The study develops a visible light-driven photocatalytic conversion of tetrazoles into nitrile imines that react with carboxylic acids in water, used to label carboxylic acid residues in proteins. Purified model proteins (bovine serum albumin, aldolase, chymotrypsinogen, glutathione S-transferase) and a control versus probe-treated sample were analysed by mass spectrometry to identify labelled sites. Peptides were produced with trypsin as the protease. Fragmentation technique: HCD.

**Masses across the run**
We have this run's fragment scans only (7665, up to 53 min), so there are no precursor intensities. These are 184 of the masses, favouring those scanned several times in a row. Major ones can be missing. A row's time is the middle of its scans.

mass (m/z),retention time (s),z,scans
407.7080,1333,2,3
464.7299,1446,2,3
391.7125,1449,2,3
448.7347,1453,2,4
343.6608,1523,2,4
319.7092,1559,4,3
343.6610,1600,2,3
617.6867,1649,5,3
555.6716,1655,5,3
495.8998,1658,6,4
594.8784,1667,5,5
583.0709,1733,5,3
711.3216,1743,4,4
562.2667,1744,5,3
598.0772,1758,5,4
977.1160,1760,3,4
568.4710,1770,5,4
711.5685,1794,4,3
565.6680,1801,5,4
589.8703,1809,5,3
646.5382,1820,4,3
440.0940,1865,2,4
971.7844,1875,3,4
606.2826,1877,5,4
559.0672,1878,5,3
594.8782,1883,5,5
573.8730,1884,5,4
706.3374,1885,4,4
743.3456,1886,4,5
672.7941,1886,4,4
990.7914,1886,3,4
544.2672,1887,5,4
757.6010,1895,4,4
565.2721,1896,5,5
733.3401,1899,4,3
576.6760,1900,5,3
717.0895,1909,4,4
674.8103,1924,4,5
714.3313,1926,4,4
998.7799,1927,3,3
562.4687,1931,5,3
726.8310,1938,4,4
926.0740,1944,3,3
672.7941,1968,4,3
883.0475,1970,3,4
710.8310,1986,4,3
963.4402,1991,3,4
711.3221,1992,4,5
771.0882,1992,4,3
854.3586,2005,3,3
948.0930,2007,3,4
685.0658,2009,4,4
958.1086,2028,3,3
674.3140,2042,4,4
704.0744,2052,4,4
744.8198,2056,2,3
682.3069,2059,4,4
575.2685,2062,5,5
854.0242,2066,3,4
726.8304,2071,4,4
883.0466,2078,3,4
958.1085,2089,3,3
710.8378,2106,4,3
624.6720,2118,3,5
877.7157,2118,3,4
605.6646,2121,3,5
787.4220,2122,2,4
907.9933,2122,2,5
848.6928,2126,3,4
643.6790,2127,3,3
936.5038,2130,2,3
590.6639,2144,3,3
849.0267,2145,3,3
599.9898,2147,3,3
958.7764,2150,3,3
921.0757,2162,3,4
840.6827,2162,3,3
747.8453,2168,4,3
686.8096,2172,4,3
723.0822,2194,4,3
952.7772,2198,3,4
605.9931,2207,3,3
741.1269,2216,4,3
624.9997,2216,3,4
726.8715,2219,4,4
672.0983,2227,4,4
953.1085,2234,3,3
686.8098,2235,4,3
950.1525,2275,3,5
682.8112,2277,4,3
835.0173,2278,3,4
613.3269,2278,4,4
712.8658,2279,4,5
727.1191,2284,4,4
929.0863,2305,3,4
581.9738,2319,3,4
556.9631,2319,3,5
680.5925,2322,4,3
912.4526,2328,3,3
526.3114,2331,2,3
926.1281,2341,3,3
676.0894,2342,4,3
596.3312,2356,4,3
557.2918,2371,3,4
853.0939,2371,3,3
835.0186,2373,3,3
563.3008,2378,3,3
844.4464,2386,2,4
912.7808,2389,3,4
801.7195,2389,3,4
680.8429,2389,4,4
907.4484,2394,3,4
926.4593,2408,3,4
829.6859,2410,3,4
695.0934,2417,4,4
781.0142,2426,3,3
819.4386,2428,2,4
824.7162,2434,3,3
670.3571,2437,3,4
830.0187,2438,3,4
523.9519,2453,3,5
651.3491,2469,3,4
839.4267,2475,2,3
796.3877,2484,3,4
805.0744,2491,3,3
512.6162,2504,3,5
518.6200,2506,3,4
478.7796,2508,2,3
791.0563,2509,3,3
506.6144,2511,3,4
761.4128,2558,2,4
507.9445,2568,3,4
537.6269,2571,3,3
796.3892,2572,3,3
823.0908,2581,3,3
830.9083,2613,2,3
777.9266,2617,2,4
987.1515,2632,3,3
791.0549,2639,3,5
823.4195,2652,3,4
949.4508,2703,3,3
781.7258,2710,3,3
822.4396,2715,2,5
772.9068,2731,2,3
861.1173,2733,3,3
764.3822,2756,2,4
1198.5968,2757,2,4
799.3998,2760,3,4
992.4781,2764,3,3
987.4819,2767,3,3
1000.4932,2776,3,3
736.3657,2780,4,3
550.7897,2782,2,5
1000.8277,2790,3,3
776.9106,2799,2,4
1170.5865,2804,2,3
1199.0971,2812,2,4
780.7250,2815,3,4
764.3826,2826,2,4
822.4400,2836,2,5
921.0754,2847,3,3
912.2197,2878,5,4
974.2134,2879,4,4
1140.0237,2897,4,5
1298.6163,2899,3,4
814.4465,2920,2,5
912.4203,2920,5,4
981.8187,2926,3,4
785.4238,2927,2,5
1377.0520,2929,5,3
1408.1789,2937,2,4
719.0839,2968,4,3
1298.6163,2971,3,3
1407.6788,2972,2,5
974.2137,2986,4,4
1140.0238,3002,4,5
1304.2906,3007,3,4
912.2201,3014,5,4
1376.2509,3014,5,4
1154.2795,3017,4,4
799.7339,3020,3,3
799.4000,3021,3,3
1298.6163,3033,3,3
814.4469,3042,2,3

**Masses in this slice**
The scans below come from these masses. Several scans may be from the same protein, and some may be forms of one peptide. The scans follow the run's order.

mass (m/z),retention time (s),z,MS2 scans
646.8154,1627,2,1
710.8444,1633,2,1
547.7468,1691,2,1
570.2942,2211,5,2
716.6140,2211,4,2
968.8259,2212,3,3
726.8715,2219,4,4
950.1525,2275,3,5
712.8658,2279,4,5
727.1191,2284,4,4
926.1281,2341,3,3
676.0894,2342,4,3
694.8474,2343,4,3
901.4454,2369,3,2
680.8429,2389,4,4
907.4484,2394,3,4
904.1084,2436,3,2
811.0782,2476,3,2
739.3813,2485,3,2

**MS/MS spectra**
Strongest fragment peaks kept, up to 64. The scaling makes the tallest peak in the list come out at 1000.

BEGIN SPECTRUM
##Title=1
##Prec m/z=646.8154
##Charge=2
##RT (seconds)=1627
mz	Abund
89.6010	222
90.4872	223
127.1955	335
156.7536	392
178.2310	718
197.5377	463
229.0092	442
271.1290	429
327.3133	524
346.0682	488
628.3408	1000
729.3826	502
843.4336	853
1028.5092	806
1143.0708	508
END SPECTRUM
Putative IDs:
* YTNANTPDRLQ, probability 90%
Fragment annotation:
628.3408: y5
729.3826: y6
843.4336: y7
1028.5092: y9

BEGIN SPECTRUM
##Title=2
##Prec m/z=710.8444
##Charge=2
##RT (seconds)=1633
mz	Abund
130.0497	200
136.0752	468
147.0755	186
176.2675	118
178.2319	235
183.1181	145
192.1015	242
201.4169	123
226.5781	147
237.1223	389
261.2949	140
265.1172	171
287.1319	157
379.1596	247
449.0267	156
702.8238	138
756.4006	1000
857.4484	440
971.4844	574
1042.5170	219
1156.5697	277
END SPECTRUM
Relative to scan 1, the neutral mass is about 128.06 Da heavier. Shifted by that mass: scan 1's y5 to 756.4006 (y6 here), y6 to 857.4484 (y7 here), y7 to 971.4844 (y8 here), y9 to 1156.5697 (y10 here).
Putative IDs:
* YTNANTPDRLQQ, probability 99%
Fragment annotation:
147.0755: y1
756.4006: y6
857.4484: y7
971.4844: y8
1042.5170: y9
1156.5697: y10
265.1172: b2
379.1596: b3
130.0497: y1-NH3
237.1223: a2
287.1319: int(TNA)
136.0752: immonium Y

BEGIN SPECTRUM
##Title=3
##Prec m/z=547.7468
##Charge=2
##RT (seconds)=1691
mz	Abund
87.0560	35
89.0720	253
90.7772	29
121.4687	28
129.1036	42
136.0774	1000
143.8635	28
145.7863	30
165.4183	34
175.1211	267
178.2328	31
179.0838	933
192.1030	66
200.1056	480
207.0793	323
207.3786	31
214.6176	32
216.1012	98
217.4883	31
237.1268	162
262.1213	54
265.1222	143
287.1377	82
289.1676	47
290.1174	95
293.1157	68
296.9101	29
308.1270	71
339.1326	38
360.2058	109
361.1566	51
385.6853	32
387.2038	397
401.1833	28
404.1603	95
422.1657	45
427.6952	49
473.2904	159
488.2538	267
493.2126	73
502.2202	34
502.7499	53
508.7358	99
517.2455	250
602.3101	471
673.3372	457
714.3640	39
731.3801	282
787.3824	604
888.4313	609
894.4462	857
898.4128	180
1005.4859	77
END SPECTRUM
Putative IDs:
* (carb)-YTNANTPDR, probability 90%
Fragment annotation:
175.1211: y1
387.2038: y3
488.2538: y4
673.3372: y6
787.3824: y7
888.4313: y8
207.0793: b1
308.1270: b2
493.2126: b4
385.6853: y7-NH3++
290.1174: b2-H2O
404.1603: b3-H2O
179.0838: a1
216.1012: int(TN)
287.1377: int(TNA)
401.1833: int(TNAN)
87.0560: immonium N
136.0774: immonium Y

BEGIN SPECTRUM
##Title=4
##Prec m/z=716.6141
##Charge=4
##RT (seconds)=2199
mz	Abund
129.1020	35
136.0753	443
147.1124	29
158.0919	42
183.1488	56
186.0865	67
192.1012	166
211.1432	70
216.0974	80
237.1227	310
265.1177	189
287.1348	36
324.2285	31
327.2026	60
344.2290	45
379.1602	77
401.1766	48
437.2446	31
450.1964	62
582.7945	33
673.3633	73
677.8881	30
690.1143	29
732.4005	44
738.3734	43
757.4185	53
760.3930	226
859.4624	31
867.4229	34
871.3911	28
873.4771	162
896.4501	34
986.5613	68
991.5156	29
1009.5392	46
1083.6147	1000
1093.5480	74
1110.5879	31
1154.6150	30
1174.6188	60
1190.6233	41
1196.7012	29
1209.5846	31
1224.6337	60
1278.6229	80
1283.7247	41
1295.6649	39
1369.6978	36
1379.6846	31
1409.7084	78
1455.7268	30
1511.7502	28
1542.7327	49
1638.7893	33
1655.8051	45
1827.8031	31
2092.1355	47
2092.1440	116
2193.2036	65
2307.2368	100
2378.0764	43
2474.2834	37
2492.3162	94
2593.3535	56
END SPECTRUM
Putative IDs:
* YTNANTPDRLQQASLP(ox)LLSNTNC(cam)KK, probability 20%
* YTNANTP(ox)DRLQQASLPLLSNTNC(cam)KK, probability 10%
* other, probability 70%
Positional isomers that this scan does not fully resolve.
Fragment annotation (top candidate):
147.1124: y1
1190.6233: y10
265.1177: b2
379.1602: b3
450.1964: b4
129.1020: y1-H2O
1542.7327: b14-H2O
1655.8051: b15-H2O
237.1227: a2
287.1348: int(TNA)
401.1766: int(TNAN)
136.0753: immonium Y

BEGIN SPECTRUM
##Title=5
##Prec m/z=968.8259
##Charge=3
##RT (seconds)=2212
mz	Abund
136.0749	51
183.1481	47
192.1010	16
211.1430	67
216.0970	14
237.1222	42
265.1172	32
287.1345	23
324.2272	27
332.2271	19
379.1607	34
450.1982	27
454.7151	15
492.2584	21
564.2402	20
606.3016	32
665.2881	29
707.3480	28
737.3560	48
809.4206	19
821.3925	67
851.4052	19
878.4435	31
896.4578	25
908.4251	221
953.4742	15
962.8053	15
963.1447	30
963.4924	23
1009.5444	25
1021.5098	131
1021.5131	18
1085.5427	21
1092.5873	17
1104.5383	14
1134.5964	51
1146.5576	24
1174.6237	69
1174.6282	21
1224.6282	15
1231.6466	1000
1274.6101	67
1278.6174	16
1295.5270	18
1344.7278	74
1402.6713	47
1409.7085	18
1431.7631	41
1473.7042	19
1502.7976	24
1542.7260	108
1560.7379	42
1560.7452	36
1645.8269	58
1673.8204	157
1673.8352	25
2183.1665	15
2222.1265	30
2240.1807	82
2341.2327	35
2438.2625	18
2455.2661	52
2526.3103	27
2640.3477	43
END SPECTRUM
Against scan 2, this peptide measures about 1483.78 Da heavier. Shared peaks include scan 2's b2 and b3. Shifted by that mass: that scan's y6 to 2240.1807 (y19 here), y7 to 2341.2327 (y20 here), y8 to 2455.2661 (y21 here), y9 to 2526.3103 (y22 here), y10 to 2640.3477 (y23 here).
Putative IDs:
* YTNANTPDRLQQASLPLLSNTNC(cam)K(cam)K, probability 70%
* YTNANTPDRLQQASLPLLSNTNC(cam)KK(cam), probability 5%
* other, probability 25%
Positional isomers that this scan does not fully resolve.
Fragment annotation (top candidate):
332.2271: y2
492.2584: y3
606.3016: y4
707.3480: y5
821.3925: y6
908.4251: y7
454.7151: y7++
1021.5098: y8
1134.5964: y9
1231.6466: y10
1344.7278: y11
1431.7631: y12
1502.7976: y13
2240.1807: y19
2341.2327: y20
2455.2661: y21
2526.3103: y22
2640.3477: y23
265.1172: b2
379.1607: b3
450.1982: b4
564.2402: b5
665.2881: b6
1146.5576: b10
1274.6101: b11
1402.6713: b12
1473.7042: b13
737.3560: b13++
1560.7379: b14
1673.8204: b15
2438.2625: y21-NH3
1542.7260: b14-H2O
1278.6174: b23-NH3++
237.1222: a2
1645.8269: a15
963.1447: precursor-NH3+++
183.1481: int(LP-CO)
211.1430: int(LP)
216.0970: int(TN)
287.1345: int(TNA)
324.2272: int(LPL)
136.0749: immonium Y

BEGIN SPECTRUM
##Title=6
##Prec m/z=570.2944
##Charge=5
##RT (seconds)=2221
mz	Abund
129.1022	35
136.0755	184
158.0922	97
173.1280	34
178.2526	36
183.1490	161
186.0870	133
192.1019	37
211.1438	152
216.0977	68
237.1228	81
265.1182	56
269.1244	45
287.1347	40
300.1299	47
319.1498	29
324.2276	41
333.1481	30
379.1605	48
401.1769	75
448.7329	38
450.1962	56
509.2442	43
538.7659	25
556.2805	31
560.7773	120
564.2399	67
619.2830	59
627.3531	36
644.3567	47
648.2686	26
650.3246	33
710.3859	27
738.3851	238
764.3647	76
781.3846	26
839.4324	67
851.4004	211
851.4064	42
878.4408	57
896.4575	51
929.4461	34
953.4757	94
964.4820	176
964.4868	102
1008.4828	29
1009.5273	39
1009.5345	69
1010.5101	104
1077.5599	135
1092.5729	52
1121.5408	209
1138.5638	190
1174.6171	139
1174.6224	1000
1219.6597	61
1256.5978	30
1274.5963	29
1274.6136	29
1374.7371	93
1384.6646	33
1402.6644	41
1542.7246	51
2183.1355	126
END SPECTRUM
Against scan 2, the neutral mass is about 1426.76 Da heavier. Shared peaks include that scan's b2 and b3. Shifted by that mass: scan 2's y6 to 2183.1355 (y19 here).
Putative IDs:
* YTNANTPDRLQQASLPLLSNTNC(cam)KK, probability 99%
Fragment annotation:
650.3246: y5
764.3647: y6
851.4064: y7
964.4868: y8
1077.5599: y9
1174.6224: y10
644.3567: y11++
1374.7371: y12
2183.1355: y19
265.1182: b2
379.1605: b3
450.1962: b4
564.2399: b5
1274.6136: b11
1402.6644: b12
129.1022: y1-H2O
648.2686: b6-NH3
1256.5978: b11-H2O
1384.6646: b12-H2O
1542.7246: b14-H2O
237.1228: a2
158.0922: int(NA-CO)
183.1490: int(LP-CO)
186.0870: int(NA)
211.1438: int(LP)
216.0977: int(TN)
269.1244: int(TNA-H2O)
287.1347: int(TNA)
300.1299: int(NAN)
324.2276: int(LPL)
401.1769: int(TNAN)
738.3851: int(PDRLQQ)
136.0755: immonium Y

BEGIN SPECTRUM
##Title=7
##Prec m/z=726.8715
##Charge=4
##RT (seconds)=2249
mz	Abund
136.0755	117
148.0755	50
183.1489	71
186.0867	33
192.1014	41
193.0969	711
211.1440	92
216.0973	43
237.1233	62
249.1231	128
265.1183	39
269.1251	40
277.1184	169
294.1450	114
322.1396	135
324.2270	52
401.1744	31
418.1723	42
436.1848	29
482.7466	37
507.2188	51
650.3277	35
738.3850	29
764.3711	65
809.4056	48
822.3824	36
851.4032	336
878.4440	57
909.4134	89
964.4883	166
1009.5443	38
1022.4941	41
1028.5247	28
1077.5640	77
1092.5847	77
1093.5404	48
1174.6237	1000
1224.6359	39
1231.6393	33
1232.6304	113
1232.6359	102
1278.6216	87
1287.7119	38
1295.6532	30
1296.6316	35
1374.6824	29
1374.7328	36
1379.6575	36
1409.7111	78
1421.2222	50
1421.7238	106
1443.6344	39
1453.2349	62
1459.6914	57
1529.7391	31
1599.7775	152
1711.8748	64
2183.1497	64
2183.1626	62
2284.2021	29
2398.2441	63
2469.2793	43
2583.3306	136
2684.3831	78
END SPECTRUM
Compared with scan 6, this peptide measures about 57.02 Da heavier. The peaks in common include that scan's y5, y6, y7, y8, y9, y10, y12 and y19. Shifted by that mass: that scan's b2 to 322.1396, b3 to 436.1848, b4 to 507.2188, b12 to 1459.6914.
Putative IDs:
* (cam)-YTNANTPDRLQQASLPLLSNTNC(cam)KK, probability 85%
* other, probability 15%
Fragment annotation:
650.3277: y5
764.3711: y6
851.4032: y7
964.4883: y8
482.7466: y8++
1077.5640: y9
1174.6237: y10
1287.7119: y11
1374.7328: y12
2183.1626: y19
2284.2021: y20
2398.2441: y21
2469.2793: y22
2583.3306: y23
2684.3831: y24
322.1396: b2
436.1848: b3
507.2188: b4
1459.6914: b12
418.1723: b3-H2O
193.0969: a1
294.1450: a2
183.1489: int(LP-CO)
186.0867: int(NA)
211.1440: int(LP)
216.0973: int(TN)
324.2270: int(LPL)
401.1744: int(TNAN)
738.3850: int(PDRLQQ)
136.0755: immonium Y

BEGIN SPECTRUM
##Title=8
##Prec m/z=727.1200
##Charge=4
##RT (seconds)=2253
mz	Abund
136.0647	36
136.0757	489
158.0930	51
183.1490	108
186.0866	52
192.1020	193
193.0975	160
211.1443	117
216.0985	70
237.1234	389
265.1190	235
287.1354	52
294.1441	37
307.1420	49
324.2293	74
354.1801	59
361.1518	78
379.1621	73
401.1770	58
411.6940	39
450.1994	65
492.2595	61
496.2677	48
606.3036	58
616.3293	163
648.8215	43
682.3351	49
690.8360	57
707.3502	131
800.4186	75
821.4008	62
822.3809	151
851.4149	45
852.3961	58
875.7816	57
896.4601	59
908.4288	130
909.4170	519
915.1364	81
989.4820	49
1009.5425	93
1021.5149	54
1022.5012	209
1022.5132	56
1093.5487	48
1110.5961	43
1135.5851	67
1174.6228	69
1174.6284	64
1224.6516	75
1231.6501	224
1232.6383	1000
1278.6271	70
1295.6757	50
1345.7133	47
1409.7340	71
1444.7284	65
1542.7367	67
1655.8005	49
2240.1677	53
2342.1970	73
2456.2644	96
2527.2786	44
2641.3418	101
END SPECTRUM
Putative IDs:
* YTNANTPDRLQQASLPLLSNTNC(cam)K(cm)K, probability 35%
* other, probability 65%
Fragment annotation:
822.3809: y6
411.6940: y6++
909.4170: y7
1022.5012: y8
1135.5851: y9
1232.6383: y10
1345.7133: y11
2342.1970: y20
2456.2644: y21
2527.2786: y22
2641.3418: y23
265.1190: b2
379.1621: b3
450.1994: b4
361.1518: b3-H2O
1542.7367: b14-H2O
1655.8005: b15-H2O
1278.6271: b23-NH3++
237.1234: a2
158.0930: int(NA-CO)
183.1490: int(LP-CO)
186.0866: int(NA)
211.1443: int(LP)
216.0985: int(TN)
287.1354: int(TNA)
324.2293: int(LPL)
401.1770: int(TNAN)
136.0757: immonium Y

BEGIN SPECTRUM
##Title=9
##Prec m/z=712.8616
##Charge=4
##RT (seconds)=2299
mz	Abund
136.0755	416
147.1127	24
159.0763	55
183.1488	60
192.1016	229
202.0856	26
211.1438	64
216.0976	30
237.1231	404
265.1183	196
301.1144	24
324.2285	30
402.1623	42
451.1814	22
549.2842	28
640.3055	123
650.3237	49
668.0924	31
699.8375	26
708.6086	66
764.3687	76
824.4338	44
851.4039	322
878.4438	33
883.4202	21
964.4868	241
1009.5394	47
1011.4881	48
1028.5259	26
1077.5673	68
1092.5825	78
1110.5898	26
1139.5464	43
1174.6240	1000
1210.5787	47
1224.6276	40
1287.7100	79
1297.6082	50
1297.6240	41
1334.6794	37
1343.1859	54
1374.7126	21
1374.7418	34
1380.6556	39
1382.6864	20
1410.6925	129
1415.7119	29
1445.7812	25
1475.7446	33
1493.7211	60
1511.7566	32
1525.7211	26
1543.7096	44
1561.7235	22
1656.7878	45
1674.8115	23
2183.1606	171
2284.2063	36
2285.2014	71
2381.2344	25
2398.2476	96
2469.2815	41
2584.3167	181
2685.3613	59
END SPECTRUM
Relative to scan 6, this peptide measures about 0.98 Da heavier. The peaks in common include that scan's y5, y6, y7, y8, y9, y10, y12 and y19. Moved by the same mass: scan 6's b4 to 451.1814.
Putative IDs:
* YTN(deam)ANTPDRLQQASLPLLSNTNC(cam)KK, probability 90%
Fragment annotation:
147.1127: y1
549.2842: y4
650.3237: y5
764.3687: y6
851.4039: y7
964.4868: y8
1077.5673: y9
1174.6240: y10
1287.7100: y11
1374.7418: y12
1445.7812: y13
2183.1606: y19
2284.2063: y20
2398.2476: y21
2469.2815: y22
2584.3167: y23
2685.3613: y24
1343.1859: y24++
265.1183: b2
451.1814: b4
1561.7235: b14
1674.8115: b15
2381.2344: y21-NH3
1334.6794: y24-NH3++
1543.7096: b14-H2O
1656.7878: b15-H2O
237.1231: a2
708.6086: precursor-NH3++++
159.0763: int(AS)
183.1488: int(LP-CO)
211.1438: int(LP)
216.0976: int(NT)
301.1144: int(N(deam)AN)
324.2285: int(LPL)
402.1623: int(TN(deam)AN)
136.0755: immonium Y
2285.2014: y20 isotope

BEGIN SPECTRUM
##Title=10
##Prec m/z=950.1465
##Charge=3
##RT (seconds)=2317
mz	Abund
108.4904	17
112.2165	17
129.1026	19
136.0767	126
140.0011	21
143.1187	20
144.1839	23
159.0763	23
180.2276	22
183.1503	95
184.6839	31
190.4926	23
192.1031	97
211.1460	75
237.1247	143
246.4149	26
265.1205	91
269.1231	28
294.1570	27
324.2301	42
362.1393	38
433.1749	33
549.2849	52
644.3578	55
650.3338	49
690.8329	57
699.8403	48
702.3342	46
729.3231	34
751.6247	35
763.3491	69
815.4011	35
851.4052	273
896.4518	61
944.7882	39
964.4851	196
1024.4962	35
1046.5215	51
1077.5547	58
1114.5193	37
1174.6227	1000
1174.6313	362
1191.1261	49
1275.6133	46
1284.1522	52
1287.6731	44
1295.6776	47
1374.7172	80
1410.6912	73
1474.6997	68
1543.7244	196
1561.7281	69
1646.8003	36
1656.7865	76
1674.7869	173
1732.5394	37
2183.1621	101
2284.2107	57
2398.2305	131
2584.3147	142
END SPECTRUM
Same neutral mass as scan 9, at another charge and at about the same time. Shared peaks include scan 9's y8, y9, y10, y12, y19, y20, y21 and y23.
Putative IDs:
* YTN(deam)ANTPDRLQQASLPLLSNTNC(cam)KK, probability 55%
* YTNAN(deam)TPDRLQQASLPLLSNTNC(cam)KK, probability 40%
Positional isomers that this scan does not fully resolve.
Fragment annotation (top candidate):
549.2849: y4
650.3338: y5
851.4052: y7
964.4851: y8
1077.5547: y9
1174.6227: y10
644.3578: y11++
1374.7172: y12
2183.1621: y19
2284.2107: y20
2398.2305: y21
2584.3147: y23
265.1205: b2
1275.6133: b11
702.3342: b12++
1474.6997: b13
1561.7281: b14
1674.7869: b15
129.1026: y1-H2O
1191.1261: y21-NH3++
1284.1522: y23-NH3++
362.1393: b3-H2O
433.1749: b4-H2O
729.3231: b13-NH3++
1543.7244: b14-H2O
1656.7865: b15-H2O
237.1247: a2
159.0763: int(AS)
183.1503: int(LP-CO)
211.1460: int(LP)
324.2301: int(LPL)
136.0767: immonium Y

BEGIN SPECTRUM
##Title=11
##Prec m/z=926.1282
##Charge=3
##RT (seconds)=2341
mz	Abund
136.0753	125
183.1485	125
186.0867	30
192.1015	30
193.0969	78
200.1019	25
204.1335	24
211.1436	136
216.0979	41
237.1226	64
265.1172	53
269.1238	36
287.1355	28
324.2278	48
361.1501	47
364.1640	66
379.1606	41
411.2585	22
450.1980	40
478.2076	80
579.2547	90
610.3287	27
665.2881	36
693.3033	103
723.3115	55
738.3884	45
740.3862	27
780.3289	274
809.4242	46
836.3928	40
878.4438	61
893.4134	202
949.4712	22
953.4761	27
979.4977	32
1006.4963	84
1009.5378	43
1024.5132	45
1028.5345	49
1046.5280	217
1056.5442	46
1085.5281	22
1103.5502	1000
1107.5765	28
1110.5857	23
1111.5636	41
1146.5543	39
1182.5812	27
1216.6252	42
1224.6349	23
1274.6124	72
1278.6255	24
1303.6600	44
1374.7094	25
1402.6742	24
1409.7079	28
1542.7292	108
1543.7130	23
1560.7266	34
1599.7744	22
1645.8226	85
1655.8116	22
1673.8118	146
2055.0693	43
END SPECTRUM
Putative IDs: no reliable match

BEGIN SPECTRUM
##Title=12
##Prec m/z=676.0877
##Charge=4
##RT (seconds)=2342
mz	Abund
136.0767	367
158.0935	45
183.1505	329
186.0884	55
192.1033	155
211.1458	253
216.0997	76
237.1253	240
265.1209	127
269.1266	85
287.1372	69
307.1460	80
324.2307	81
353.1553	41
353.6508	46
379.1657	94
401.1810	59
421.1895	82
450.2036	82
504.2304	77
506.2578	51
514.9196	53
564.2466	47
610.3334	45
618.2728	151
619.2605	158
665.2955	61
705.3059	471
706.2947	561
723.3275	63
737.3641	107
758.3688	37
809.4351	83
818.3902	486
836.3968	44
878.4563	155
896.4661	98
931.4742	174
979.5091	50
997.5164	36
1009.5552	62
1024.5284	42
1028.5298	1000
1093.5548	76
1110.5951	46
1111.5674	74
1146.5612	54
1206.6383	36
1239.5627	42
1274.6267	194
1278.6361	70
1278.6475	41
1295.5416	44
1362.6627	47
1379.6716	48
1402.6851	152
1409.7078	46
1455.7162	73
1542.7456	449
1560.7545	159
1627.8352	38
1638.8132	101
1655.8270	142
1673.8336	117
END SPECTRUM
Against scan 6, this peptide measures about 146.11 Da lighter. Shared peaks include scan 6's b2, b3, b4, b5, b11 and b12. Shifted by that mass: that scan's y7 to 705.3059 (y6 here), y8 to 818.3902 (y7 here), y10 to 1028.5298 (y9 here).
Putative IDs:
* YTNANTPDRLQQASLPLLSNT(-h2o)NC(cam)K, probability 85%
* other, probability 15%
Fragment annotation:
307.1460: y2
421.1895: y3
504.2304: y4
618.2728: y5
705.3059: y6
353.1553: y6++
818.3902: y7
931.4742: y8
1028.5298: y9
265.1209: b2
379.1657: b3
450.2036: b4
564.2466: b5
665.2955: b6
1146.5612: b10
1274.6267: b11
1402.6851: b12
737.3641: b13++
1560.7545: b14
1673.8336: b15
401.1810: y7-NH3++
506.2578: y9-NH3++
1455.7162: b13-H2O
1542.7456: b14-H2O
1655.8270: b15-H2O
237.1253: a2
158.0935: int(NA-CO)
183.1505: int(LP-CO)
186.0884: int(NA)
211.1458: int(LP)
216.0997: int(TN)
269.1266: int(TNA-H2O)
287.1372: int(TNA)
324.2307: int(LPL)
610.3334: int(PDRLQ)
136.0767: immonium Y

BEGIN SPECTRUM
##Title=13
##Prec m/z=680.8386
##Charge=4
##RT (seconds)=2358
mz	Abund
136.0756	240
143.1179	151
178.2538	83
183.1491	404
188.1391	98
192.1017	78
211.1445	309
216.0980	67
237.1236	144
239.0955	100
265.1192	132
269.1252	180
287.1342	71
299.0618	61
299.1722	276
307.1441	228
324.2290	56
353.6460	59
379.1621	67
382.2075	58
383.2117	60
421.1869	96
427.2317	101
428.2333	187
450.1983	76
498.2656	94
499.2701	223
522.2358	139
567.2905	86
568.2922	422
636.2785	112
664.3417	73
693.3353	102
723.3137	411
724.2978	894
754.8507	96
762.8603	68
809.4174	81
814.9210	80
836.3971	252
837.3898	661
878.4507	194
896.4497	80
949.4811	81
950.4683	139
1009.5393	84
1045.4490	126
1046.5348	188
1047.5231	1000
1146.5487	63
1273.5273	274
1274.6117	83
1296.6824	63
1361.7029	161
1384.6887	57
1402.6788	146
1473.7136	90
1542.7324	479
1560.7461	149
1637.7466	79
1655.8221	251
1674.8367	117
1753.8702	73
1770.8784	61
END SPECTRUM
Putative IDs:
* YTNANTPDRLQQASLPLLSN(deam)TNC(cam)K, probability 20%
* YTNANTPDRLQQASLPLLSNTNC(cam)K selected as M+1, probability 20%
* other, probability 60%
Deamidation and a 13C precursor both add about 1 Da.
Fragment annotation (top candidate):
307.1441: y2
421.1869: y3
522.2358: y4
724.2978: y6
837.3898: y7
950.4683: y8
1047.5231: y9
265.1192: b2
379.1621: b3
450.1983: b4
1146.5487: b10
1274.6117: b11
1402.6788: b12
1473.7136: b13
1560.7461: b14
1770.8784: b16
353.6460: y6-H2O++
693.3353: b12-NH3++
1542.7324: b14-H2O
1655.8221: b15-H2O
1753.8702: b16-NH3
237.1236: a2
183.1491: int(LP-CO)
211.1445: int(LP)
216.0980: int(TN)
269.1252: int(TNA-H2O)
287.1342: int(TNA)
324.2290: int(LPL)
136.0756: immonium Y

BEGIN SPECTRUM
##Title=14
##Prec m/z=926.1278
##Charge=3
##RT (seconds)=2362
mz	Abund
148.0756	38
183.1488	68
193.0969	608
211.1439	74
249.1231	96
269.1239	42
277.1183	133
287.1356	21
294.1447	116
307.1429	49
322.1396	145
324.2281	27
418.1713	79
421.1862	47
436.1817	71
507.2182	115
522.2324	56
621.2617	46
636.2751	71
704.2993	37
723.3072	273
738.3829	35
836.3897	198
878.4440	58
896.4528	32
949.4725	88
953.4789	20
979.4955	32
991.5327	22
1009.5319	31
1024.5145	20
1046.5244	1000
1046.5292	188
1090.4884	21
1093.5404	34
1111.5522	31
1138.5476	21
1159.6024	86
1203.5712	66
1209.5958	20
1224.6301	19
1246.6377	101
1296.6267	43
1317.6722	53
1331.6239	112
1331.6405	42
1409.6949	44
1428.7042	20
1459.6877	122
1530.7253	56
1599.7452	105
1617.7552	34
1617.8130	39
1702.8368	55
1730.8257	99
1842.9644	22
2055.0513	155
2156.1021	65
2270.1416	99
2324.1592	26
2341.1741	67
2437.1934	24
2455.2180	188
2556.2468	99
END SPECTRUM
Against scan 7, this peptide measures about 128.10 Da lighter. Shared peaks include scan 7's b2, b3, b4 and b12. Moved by the same mass: scan 7's y5 to 522.2324 (y4 here), y6 to 636.2751 (y5 here), y7 to 723.3072 (y6 here), y8 to 836.3897 (y7 here), y9 to 949.4725 (y8 here).
Putative IDs:
* (cam)-YTNANTPDRLQQASLPLLSNTNC(cam)K, probability 85%
* other, probability 15%
Fragment annotation:
307.1429: y2
421.1862: y3
522.2324: y4
636.2751: y5
723.3072: y6
836.3897: y7
949.4725: y8
1046.5292: y9
1159.6024: y10
1246.6377: y11
1317.6722: y12
1842.9644: y16
979.4955: y17++
2055.0513: y18
2156.1021: y19
2270.1416: y20
2341.1741: y21
2455.2180: y22
2556.2468: y23
322.1396: b2
436.1817: b3
507.2182: b4
621.2617: b5
1090.4884: b9
1203.5712: b10
1331.6405: b11
1459.6877: b12
1530.7253: b13
1617.7552: b14
1730.8257: b15
1428.7042: y13-NH3
2324.1592: y21-NH3
2437.1934: y22-H2O
418.1713: b3-H2O
704.2993: b6-H2O
1599.7452: b14-H2O
193.0969: a1
294.1447: a2
1702.8368: a15
183.1488: int(LP-CO)
211.1439: int(LP)
269.1239: int(TNA-H2O)
287.1356: int(TNA)
324.2281: int(LPL)
738.3829: int(PDRLQQ)

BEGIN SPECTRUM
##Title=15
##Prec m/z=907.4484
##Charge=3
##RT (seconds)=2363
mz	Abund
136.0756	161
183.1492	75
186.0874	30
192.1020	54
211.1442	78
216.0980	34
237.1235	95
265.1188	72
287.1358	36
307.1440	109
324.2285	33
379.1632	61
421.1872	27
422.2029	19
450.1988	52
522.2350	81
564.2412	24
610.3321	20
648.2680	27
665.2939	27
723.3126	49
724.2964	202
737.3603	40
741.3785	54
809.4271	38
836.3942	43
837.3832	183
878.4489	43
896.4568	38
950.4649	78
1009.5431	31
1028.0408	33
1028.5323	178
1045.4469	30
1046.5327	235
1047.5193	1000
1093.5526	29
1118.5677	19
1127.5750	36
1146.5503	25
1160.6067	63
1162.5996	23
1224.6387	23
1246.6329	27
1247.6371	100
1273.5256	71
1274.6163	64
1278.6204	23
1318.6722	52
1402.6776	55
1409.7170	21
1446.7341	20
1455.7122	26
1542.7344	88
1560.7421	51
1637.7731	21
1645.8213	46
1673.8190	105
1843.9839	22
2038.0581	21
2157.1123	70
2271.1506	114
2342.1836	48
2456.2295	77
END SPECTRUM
Against scan 14, this peptide measures about 56.04 Da lighter. Recurring here: scan 14's y2, y3 and y4.
Putative IDs:
* YTNANTPDRLQQASLPLLSN(deam)TNC(cam)K, probability 95%
Fragment annotation:
307.1440: y2
421.1872: y3
522.2350: y4
724.2964: y6
837.3832: y7
950.4649: y8
1047.5193: y9
1160.6067: y10
1247.6371: y11
1318.6722: y12
1446.7341: y13
1843.9839: y16
1028.5323: y18++
2157.1123: y19
2271.1506: y20
2342.1836: y21
2456.2295: y22
265.1188: b2
379.1632: b3
450.1988: b4
564.2412: b5
665.2939: b6
1146.5503: b10
1274.6163: b11
1402.6776: b12
737.3603: b13++
1560.7421: b14
1673.8190: b15
2038.0581: y18-H2O
1127.5750: y20-NH3++
1162.5996: y21-H2O++
648.2680: b6-NH3
1455.7122: b13-H2O
1542.7344: b14-H2O
1278.6204: b23-H2O++
237.1235: a2
422.2029: a4
1118.5677: a10
183.1492: int(LP-CO)
186.0874: int(NA)
211.1442: int(LP)
216.0980: int(TN)
287.1358: int(TNA)
324.2285: int(LPL)
610.3321: int(PDRLQ)
136.0756: immonium Y

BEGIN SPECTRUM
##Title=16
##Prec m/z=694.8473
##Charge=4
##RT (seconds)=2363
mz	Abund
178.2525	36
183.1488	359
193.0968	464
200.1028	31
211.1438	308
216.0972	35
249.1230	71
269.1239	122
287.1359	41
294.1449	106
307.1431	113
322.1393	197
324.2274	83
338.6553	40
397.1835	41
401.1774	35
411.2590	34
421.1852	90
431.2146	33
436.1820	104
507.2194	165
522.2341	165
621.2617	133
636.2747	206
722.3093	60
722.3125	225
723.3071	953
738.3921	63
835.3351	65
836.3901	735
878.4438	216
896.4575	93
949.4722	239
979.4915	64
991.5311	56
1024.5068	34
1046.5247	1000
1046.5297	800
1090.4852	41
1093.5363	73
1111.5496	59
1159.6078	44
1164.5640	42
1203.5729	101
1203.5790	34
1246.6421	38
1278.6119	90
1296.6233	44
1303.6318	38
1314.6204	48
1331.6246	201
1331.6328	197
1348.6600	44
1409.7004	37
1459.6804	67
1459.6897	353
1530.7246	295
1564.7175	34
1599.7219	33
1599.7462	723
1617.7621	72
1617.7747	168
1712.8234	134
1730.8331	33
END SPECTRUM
The same neutral mass as scan 14, at another charge and at about the same time. Shared peaks include that scan's y4, y5, y6, y7, y8, y9, y10 and y11.
Putative IDs:
* (cam)-YTNANTPDRLQQASLPLLSNTNC(cam)K, probability 75%
* other, probability 25%
Fragment annotation:
307.1431: y2
421.1852: y3
522.2341: y4
636.2747: y5
723.3071: y6
836.3901: y7
949.4722: y8
1046.5297: y9
1159.6078: y10
1246.6421: y11
322.1393: b2
436.1820: b3
507.2194: b4
621.2617: b5
722.3093: b6
1090.4852: b9
1203.5729: b10
1331.6328: b11
1459.6897: b12
1530.7246: b13
1617.7621: b14
1730.8331: b15
1599.7462: b14-H2O
1712.8234: b15-H2O
193.0968: a1
294.1449: a2
1303.6318: a11
183.1488: int(LP-CO)
200.1028: int(QA)
211.1438: int(LP)
216.0972: int(TN)
269.1239: int(TNA-H2O)
287.1359: int(TNA)
324.2274: int(LPL)
401.1774: int(TNAN)
411.2590: int(SLPL)
738.3921: int(PDRLQQ)

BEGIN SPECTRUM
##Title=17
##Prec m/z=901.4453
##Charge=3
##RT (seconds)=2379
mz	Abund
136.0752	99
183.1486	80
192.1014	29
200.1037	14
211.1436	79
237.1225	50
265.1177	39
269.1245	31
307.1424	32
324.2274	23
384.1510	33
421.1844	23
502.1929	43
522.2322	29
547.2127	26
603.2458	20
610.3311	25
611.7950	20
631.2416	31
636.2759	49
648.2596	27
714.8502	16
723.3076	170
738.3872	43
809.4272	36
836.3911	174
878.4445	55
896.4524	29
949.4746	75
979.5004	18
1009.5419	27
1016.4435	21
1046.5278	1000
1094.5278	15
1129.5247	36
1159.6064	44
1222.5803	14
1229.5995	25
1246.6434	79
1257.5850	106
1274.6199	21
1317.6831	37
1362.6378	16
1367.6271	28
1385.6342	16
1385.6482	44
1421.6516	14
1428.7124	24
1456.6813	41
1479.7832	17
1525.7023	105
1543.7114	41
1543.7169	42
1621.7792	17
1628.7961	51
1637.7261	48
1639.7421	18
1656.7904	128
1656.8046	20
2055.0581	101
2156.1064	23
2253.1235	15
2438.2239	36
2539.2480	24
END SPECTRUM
Putative IDs:
* YTN(-nh3)ANTPDRLQQASLPLLSNTNC(cam)K, probability 35%
* YTNAN(-nh3)TPDRLQQASLPLLSNTNC(cam)K, probability 35%
* other, probability 30%
Positional isomers that this scan does not fully resolve.
Fragment annotation (top candidate):
307.1424: y2
421.1844: y3
522.2322: y4
636.2759: y5
723.3076: y6
836.3911: y7
949.4746: y8
1046.5278: y9
1159.6064: y10
1246.6434: y11
1317.6831: y12
979.5004: y17++
2055.0581: y18
2156.1064: y19
2438.2239: y22
2539.2480: y23
265.1177: b2
547.2127: b5
648.2596: b6
1016.4435: b9
1129.5247: b10
1257.5850: b11
1385.6482: b12
1456.6813: b13
1543.7114: b14
1656.8046: b15
1428.7124: y13-NH3
2253.1235: y20-NH3
1367.6271: b12-H2O
1525.7023: b14-H2O
237.1225: a2
1628.7961: a15
183.1486: int(LP-CO)
200.1037: int(QA)
211.1436: int(LP)
324.2274: int(LPL)
384.1510: int(TN(-nh3)AN)
610.3311: int(PDRLQ)
738.3872: int(PDRLQQ)
136.0752: immonium Y

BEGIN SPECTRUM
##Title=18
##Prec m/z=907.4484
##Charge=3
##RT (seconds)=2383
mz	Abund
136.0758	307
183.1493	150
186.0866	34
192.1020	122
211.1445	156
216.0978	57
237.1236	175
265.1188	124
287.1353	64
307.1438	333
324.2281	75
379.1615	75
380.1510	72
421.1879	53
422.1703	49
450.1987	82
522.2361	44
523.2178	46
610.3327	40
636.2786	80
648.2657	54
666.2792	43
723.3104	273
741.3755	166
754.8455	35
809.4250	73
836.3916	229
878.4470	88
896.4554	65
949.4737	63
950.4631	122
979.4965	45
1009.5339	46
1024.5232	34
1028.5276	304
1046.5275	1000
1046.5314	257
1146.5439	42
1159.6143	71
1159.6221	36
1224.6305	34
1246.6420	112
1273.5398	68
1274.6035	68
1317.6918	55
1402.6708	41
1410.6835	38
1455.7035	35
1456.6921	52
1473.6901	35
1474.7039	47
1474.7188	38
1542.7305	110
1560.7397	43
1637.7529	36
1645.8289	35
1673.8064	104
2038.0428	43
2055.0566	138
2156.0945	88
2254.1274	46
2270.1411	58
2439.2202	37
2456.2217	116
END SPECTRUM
Putative IDs:
* YTNANTPDRLQQASLPLLSNTNC(cam)K selected as M+1, probability 90%
Fragment annotation:
307.1438: y2
421.1879: y3
522.2361: y4
636.2786: y5
723.3104: y6
836.3916: y7
949.4737: y8
1046.5314: y9
1159.6143: y10
1246.6420: y11
1317.6918: y12
979.4965: y17++
2055.0566: y18
2156.0945: y19
2270.1411: y20
265.1188: b2
379.1615: b3
450.1987: b4
1146.5439: b10
1274.6035: b11
1402.6708: b12
1473.6901: b13
1560.7397: b14
1673.8064: b15
1028.5276: y9-H2O
2038.0428: y18-NH3
648.2657: b6-NH3
1455.7035: b13-H2O
1456.6921: b13-NH3
1542.7305: b14-H2O
237.1236: a2
1645.8289: a15
183.1493: int(LP-CO)
186.0866: int(NA)
211.1445: int(LP)
216.0978: int(TN)
287.1353: int(TNA)
324.2281: int(LPL)
610.3327: int(PDRLQ)
136.0758: immonium Y
1474.7039: b13 isotope

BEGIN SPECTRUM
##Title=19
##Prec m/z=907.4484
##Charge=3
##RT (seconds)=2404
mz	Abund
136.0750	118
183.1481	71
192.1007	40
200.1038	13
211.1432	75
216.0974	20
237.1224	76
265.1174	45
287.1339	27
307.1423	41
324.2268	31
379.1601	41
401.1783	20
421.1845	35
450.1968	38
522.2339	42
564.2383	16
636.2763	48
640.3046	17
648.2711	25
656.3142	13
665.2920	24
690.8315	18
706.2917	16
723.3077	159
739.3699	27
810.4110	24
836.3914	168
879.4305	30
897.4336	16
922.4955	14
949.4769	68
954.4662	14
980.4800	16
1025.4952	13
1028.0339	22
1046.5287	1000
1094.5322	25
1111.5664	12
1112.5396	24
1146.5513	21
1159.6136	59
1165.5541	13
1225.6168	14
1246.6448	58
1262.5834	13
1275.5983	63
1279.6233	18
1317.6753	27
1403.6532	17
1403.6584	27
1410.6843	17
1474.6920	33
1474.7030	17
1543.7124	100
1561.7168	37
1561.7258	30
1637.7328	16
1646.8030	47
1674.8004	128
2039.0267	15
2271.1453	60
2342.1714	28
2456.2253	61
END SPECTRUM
Same precursor as scan 15. A modification may sit on another residue here, which would move the fragments between the two sites. Recurring here: that scan's b6, b10, y2, y3, y4, y20, y21 and y22.
Putative IDs:
* YTNANTPDRLQ(deam)QASLPLLSNTNC(cam)K, probability 95%
Fragment annotation:
307.1423: y2
421.1845: y3
522.2339: y4
636.2763: y5
723.3077: y6
836.3914: y7
949.4769: y8
1046.5287: y9
1159.6136: y10
1246.6448: y11
1317.6753: y12
922.4955: y16++
2271.1453: y20
2342.1714: y21
2456.2253: y22
265.1174: b2
379.1601: b3
450.1968: b4
564.2383: b5
665.2920: b6
1146.5513: b10
1275.5983: b11
1403.6532: b12
1474.6920: b13
1561.7258: b14
1674.8004: b15
2039.0267: y18-NH3
1543.7124: b14-H2O
237.1224: a2
1646.8030: a15
183.1481: int(LP-CO)
200.1038: int(QA)
211.1432: int(LP)
216.0974: int(TN)
287.1339: int(TNA)
324.2268: int(LPL)
401.1783: int(TNAN)
739.3699: int(PDRLQ(deam)Q)
136.0750: immonium Y

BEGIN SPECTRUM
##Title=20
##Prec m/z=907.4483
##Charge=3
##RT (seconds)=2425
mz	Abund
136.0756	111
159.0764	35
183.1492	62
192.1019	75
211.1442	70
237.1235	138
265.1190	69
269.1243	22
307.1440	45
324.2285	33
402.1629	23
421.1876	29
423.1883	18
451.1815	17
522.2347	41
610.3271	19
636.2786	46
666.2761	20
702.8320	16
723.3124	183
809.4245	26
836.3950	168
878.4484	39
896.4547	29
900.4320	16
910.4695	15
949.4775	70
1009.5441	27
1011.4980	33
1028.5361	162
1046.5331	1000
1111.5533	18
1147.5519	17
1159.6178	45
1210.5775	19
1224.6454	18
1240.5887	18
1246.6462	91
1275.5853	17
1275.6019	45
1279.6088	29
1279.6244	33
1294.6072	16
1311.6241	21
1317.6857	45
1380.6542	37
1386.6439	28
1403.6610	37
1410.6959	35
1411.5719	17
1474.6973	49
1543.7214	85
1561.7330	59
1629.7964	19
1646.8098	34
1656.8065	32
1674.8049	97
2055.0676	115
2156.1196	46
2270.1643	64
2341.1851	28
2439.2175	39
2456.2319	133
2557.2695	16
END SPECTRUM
Same precursor as scan 15. A modification may sit on another residue here, which would move the fragments between the two sites. Recurring here: that scan's b2, y2, y3, y4 and y22.
Putative IDs:
* YTN(deam)ANTPDRLQQASLPLLSNTNC(cam)K, probability 95%
Fragment annotation:
307.1440: y2
421.1876: y3
522.2347: y4
636.2786: y5
723.3124: y6
836.3950: y7
949.4775: y8
1046.5331: y9
1159.6178: y10
1246.6462: y11
1317.6857: y12
2055.0676: y18
2156.1196: y19
2270.1643: y20
2341.1851: y21
2456.2319: y22
2557.2695: y23
265.1190: b2
451.1815: b4
666.2761: b6
1147.5519: b10
1275.6019: b11
1403.6610: b12
1474.6973: b13
1561.7330: b14
1674.8049: b15
2439.2175: y22-NH3
1386.6439: b12-NH3
1543.7214: b14-H2O
1656.8065: b15-H2O
237.1235: a2
423.1883: a4
1646.8098: a15
159.0764: int(AS)
183.1492: int(LP-CO)
211.1442: int(LP)
324.2285: int(LPL)
402.1629: int(TN(deam)AN)
136.0756: immonium Y

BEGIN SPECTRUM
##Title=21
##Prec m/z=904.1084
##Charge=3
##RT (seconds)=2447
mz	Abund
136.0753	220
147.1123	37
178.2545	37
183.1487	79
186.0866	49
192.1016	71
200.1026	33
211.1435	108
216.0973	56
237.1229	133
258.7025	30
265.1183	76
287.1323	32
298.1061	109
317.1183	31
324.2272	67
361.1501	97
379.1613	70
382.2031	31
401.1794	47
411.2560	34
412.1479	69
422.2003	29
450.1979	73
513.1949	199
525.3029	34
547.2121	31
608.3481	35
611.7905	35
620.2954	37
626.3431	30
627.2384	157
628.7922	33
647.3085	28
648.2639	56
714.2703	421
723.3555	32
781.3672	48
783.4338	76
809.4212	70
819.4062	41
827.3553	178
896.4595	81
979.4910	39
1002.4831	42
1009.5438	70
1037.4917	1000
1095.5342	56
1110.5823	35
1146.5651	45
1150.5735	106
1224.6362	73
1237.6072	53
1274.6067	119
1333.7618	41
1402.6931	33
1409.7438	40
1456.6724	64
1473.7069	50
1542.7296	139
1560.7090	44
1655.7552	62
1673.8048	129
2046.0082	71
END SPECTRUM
Relative to scan 12, this peptide measures about 8.98 Da heavier. The peaks in common include that scan's b2, b3, b4, b11 and b15. Shifted by that mass: that scan's y7 to 827.3553, y9 to 1037.4917.
Putative IDs:
* YTNANTPDRLQQASLPLLSNTNC(triox)K, probability 90%
Fragment annotation:
147.1123: y1
298.1061: y2
412.1479: y3
513.1949: y4
627.2384: y5
714.2703: y6
827.3553: y7
1037.4917: y9
1150.5735: y10
1237.6072: y11
2046.0082: y18
265.1183: b2
379.1613: b3
450.1979: b4
1274.6067: b11
1473.7069: b13
1673.8048: b15
361.1501: b3-H2O
547.2121: b5-NH3
648.2639: b6-NH3
1456.6724: b13-NH3
1542.7296: b14-H2O
237.1229: a2
422.2003: a4
183.1487: int(LP-CO)
186.0866: int(NA)
200.1026: int(QA)
211.1435: int(LP)
216.0973: int(TN)
287.1323: int(TNA)
324.2272: int(LPL)
401.1794: int(TNAN)
411.2560: int(SLPL)
525.3029: int(PLLSN)
136.0753: immonium Y

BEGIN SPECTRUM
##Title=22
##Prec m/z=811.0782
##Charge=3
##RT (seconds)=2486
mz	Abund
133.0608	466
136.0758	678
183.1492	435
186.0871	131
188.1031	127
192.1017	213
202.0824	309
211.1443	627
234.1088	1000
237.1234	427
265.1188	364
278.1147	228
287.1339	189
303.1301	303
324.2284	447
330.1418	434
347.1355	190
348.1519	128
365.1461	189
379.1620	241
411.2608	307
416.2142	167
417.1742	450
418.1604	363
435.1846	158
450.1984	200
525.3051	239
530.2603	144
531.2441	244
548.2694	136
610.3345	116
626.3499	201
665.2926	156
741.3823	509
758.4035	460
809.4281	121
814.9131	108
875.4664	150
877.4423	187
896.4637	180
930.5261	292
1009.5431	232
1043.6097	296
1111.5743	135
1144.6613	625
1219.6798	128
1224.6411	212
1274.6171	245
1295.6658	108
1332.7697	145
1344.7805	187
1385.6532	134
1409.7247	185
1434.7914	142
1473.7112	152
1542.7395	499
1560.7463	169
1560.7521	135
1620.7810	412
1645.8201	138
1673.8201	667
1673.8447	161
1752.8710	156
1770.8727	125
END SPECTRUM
Relative to scan 6, this peptide measures about 416.22 Da lighter. The peaks in common include scan 6's b2, b3, b4 and b11. Moved by the same mass: scan 6's y5 to 234.1088 (y2 here), y7 to 435.1846 (y4 here), y8 to 548.2694 (y5 here), y10 to 758.4035 (y7 here).
Putative IDs:
* YTNANTPDRLQQASLPLLSNTN, probability 99%
Fragment annotation:
133.0608: y1
234.1088: y2
348.1519: y3
435.1846: y4
548.2694: y5
758.4035: y7
265.1188: b2
379.1620: b3
450.1984: b4
665.2926: b6
1274.6171: b11
1473.7112: b13
1560.7463: b14
1673.8201: b15
1770.8727: b16
330.1418: y3-H2O
417.1742: y4-H2O
418.1604: y4-NH3
530.2603: y5-H2O
531.2441: y5-NH3
741.3823: y7-NH3
875.4664: y16-NH3++
1385.6532: b12-NH3
1542.7395: b14-H2O
1752.8710: b16-H2O
237.1234: a2
183.1492: int(LP-CO)
186.0871: int(NA)
202.0824: int(SN)
211.1443: int(LP)
287.1339: int(TNA)
303.1301: int(SNT)
324.2284: int(LPL)
411.2608: int(SLPL)
416.2142: int(LSNT)
525.3051: int(PLLSN)
610.3345: int(PDRLQ)
626.3499: int(PLLSNT)
136.0758: immonium Y

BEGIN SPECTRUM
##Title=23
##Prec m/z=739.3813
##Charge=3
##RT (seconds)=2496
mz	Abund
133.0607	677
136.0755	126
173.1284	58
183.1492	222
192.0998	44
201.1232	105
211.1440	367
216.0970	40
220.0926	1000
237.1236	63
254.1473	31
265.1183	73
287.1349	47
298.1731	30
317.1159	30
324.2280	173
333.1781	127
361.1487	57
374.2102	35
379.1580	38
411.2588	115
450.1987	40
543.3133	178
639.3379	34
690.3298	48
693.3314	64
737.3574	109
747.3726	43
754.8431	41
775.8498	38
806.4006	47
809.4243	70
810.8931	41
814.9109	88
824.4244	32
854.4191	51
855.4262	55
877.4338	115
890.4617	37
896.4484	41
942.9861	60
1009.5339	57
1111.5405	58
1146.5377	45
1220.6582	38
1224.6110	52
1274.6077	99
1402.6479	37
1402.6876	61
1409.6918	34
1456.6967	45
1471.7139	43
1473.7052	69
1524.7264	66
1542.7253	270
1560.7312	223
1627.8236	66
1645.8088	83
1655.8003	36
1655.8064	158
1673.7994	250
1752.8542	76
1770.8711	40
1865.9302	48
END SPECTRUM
Relative to scan 22, this peptide measures about 215.09 Da lighter. The peaks in common include scan 22's b3, b4, b11, b13, b14, b15, b16 and y1. Shifted by that mass: scan 22's y4 to 220.0926 (y2 here), y5 to 333.1781 (y3 here), y7 to 543.3133 (y5 here).
Putative IDs:
* YTNANTPDRLQQASLPLLSN, probability 99%
Fragment annotation:
133.0607: y1
220.0926: y2
333.1781: y3
543.3133: y5
265.1183: b2
379.1580: b3
450.1987: b4
1146.5377: b10
1274.6077: b11
1402.6876: b12
1473.7052: b13
737.3574: b13++
1560.7312: b14
1673.7994: b15
1770.8711: b16
361.1487: b3-H2O
693.3314: b12-NH3++
1456.6967: b13-NH3
1542.7253: b14-H2O
1655.8064: b15-H2O
1752.8542: b16-H2O
877.4338: b16-NH3++
1865.9302: b17-H2O
237.1236: a2
173.1284: int(SL-CO)
183.1492: int(LP-CO)
201.1232: int(SL)
211.1440: int(LP)
216.0970: int(TN)
287.1349: int(TNA)
324.2280: int(LPL)
411.2588: int(SLPL)
136.0755: immonium Y

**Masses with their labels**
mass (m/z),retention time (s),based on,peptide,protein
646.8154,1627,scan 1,YTNANTPDRLQ,Chymotrypsinogen A (P00766)
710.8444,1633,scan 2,YTNANTPDRLQQ,Chymotrypsinogen A (P00766)
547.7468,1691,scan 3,(carb)-YTNANTPDR,Chymotrypsinogen A (P00766)
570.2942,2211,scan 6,YTNANTPDRLQQASLPLLSNTNC(cam)KK,Chymotrypsinogen A (P00766)
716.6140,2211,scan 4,YTNANTPDRLQQASLP(ox)LLSNTNC(cam)KK (only a guess),"Chymotrypsinogen A (P00766), if the peptide is right"
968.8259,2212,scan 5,YTNANTPDRLQQASLPLLSNTNC(cam)K(cam)K (uncertain),"Chymotrypsinogen A (P00766), if the peptide is right"
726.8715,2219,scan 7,(cam)-YTNANTPDRLQQASLPLLSNTNC(cam)KK,Chymotrypsinogen A (P00766)
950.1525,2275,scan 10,YTN(deam)ANTPDRLQQASLPLLSNTNC(cam)KK (site uncertain),Chymotrypsinogen A (P00766)
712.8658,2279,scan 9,YTN(deam)ANTPDRLQQASLPLLSNTNC(cam)KK,Chymotrypsinogen A (P00766)
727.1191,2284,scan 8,YTNANTPDRLQQASLPLLSNTNC(cam)K(cm)K (only a guess),"Chymotrypsinogen A (P00766), if the peptide is right"
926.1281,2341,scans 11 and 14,(cam)-YTNANTPDRLQQASLPLLSNTNC(cam)K,Chymotrypsinogen A (P00766)
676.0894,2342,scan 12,YTNANTPDRLQQASLPLLSNT(-h2o)NC(cam)K,Chymotrypsinogen A (P00766)
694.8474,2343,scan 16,(cam)-YTNANTPDRLQQASLPLLSNTNC(cam)K (uncertain),"Chymotrypsinogen A (P00766), if the peptide is right"
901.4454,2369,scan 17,YTN(-nh3)ANTPDRLQQASLPLLSNTNC(cam)K (only a guess),"Chymotrypsinogen A (P00766), if the peptide is right"
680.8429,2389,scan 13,YTNANTPDRLQQASLPLLSN(deam)TNC(cam)K (only a guess),"Chymotrypsinogen A (P00766), if the peptide is right"
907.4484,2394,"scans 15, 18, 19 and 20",YTNANTPDRLQQASLPLLSN(deam)TNC(cam)K,Chymotrypsinogen A (P00766)
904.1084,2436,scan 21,YTNANTPDRLQQASLPLLSNTNC(triox)K,Chymotrypsinogen A (P00766)
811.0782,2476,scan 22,YTNANTPDRLQQASLPLLSNTN,Chymotrypsinogen A (P00766)
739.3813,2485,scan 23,YTNANTPDRLQQASLPLLSN,Chymotrypsinogen A (P00766)

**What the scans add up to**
- Scans 1, 2, 3, 6, 7, 9, 10, 12, 14, 15, 18, 19, 20, 21, 22 and 23: 7 peptides of Chymotrypsinogen A (P00766, Bos taurus). These scans cover residues 146-170 of its 245 residues. Scans 4, 5, 8, 13, 16 and 17 may belong here too.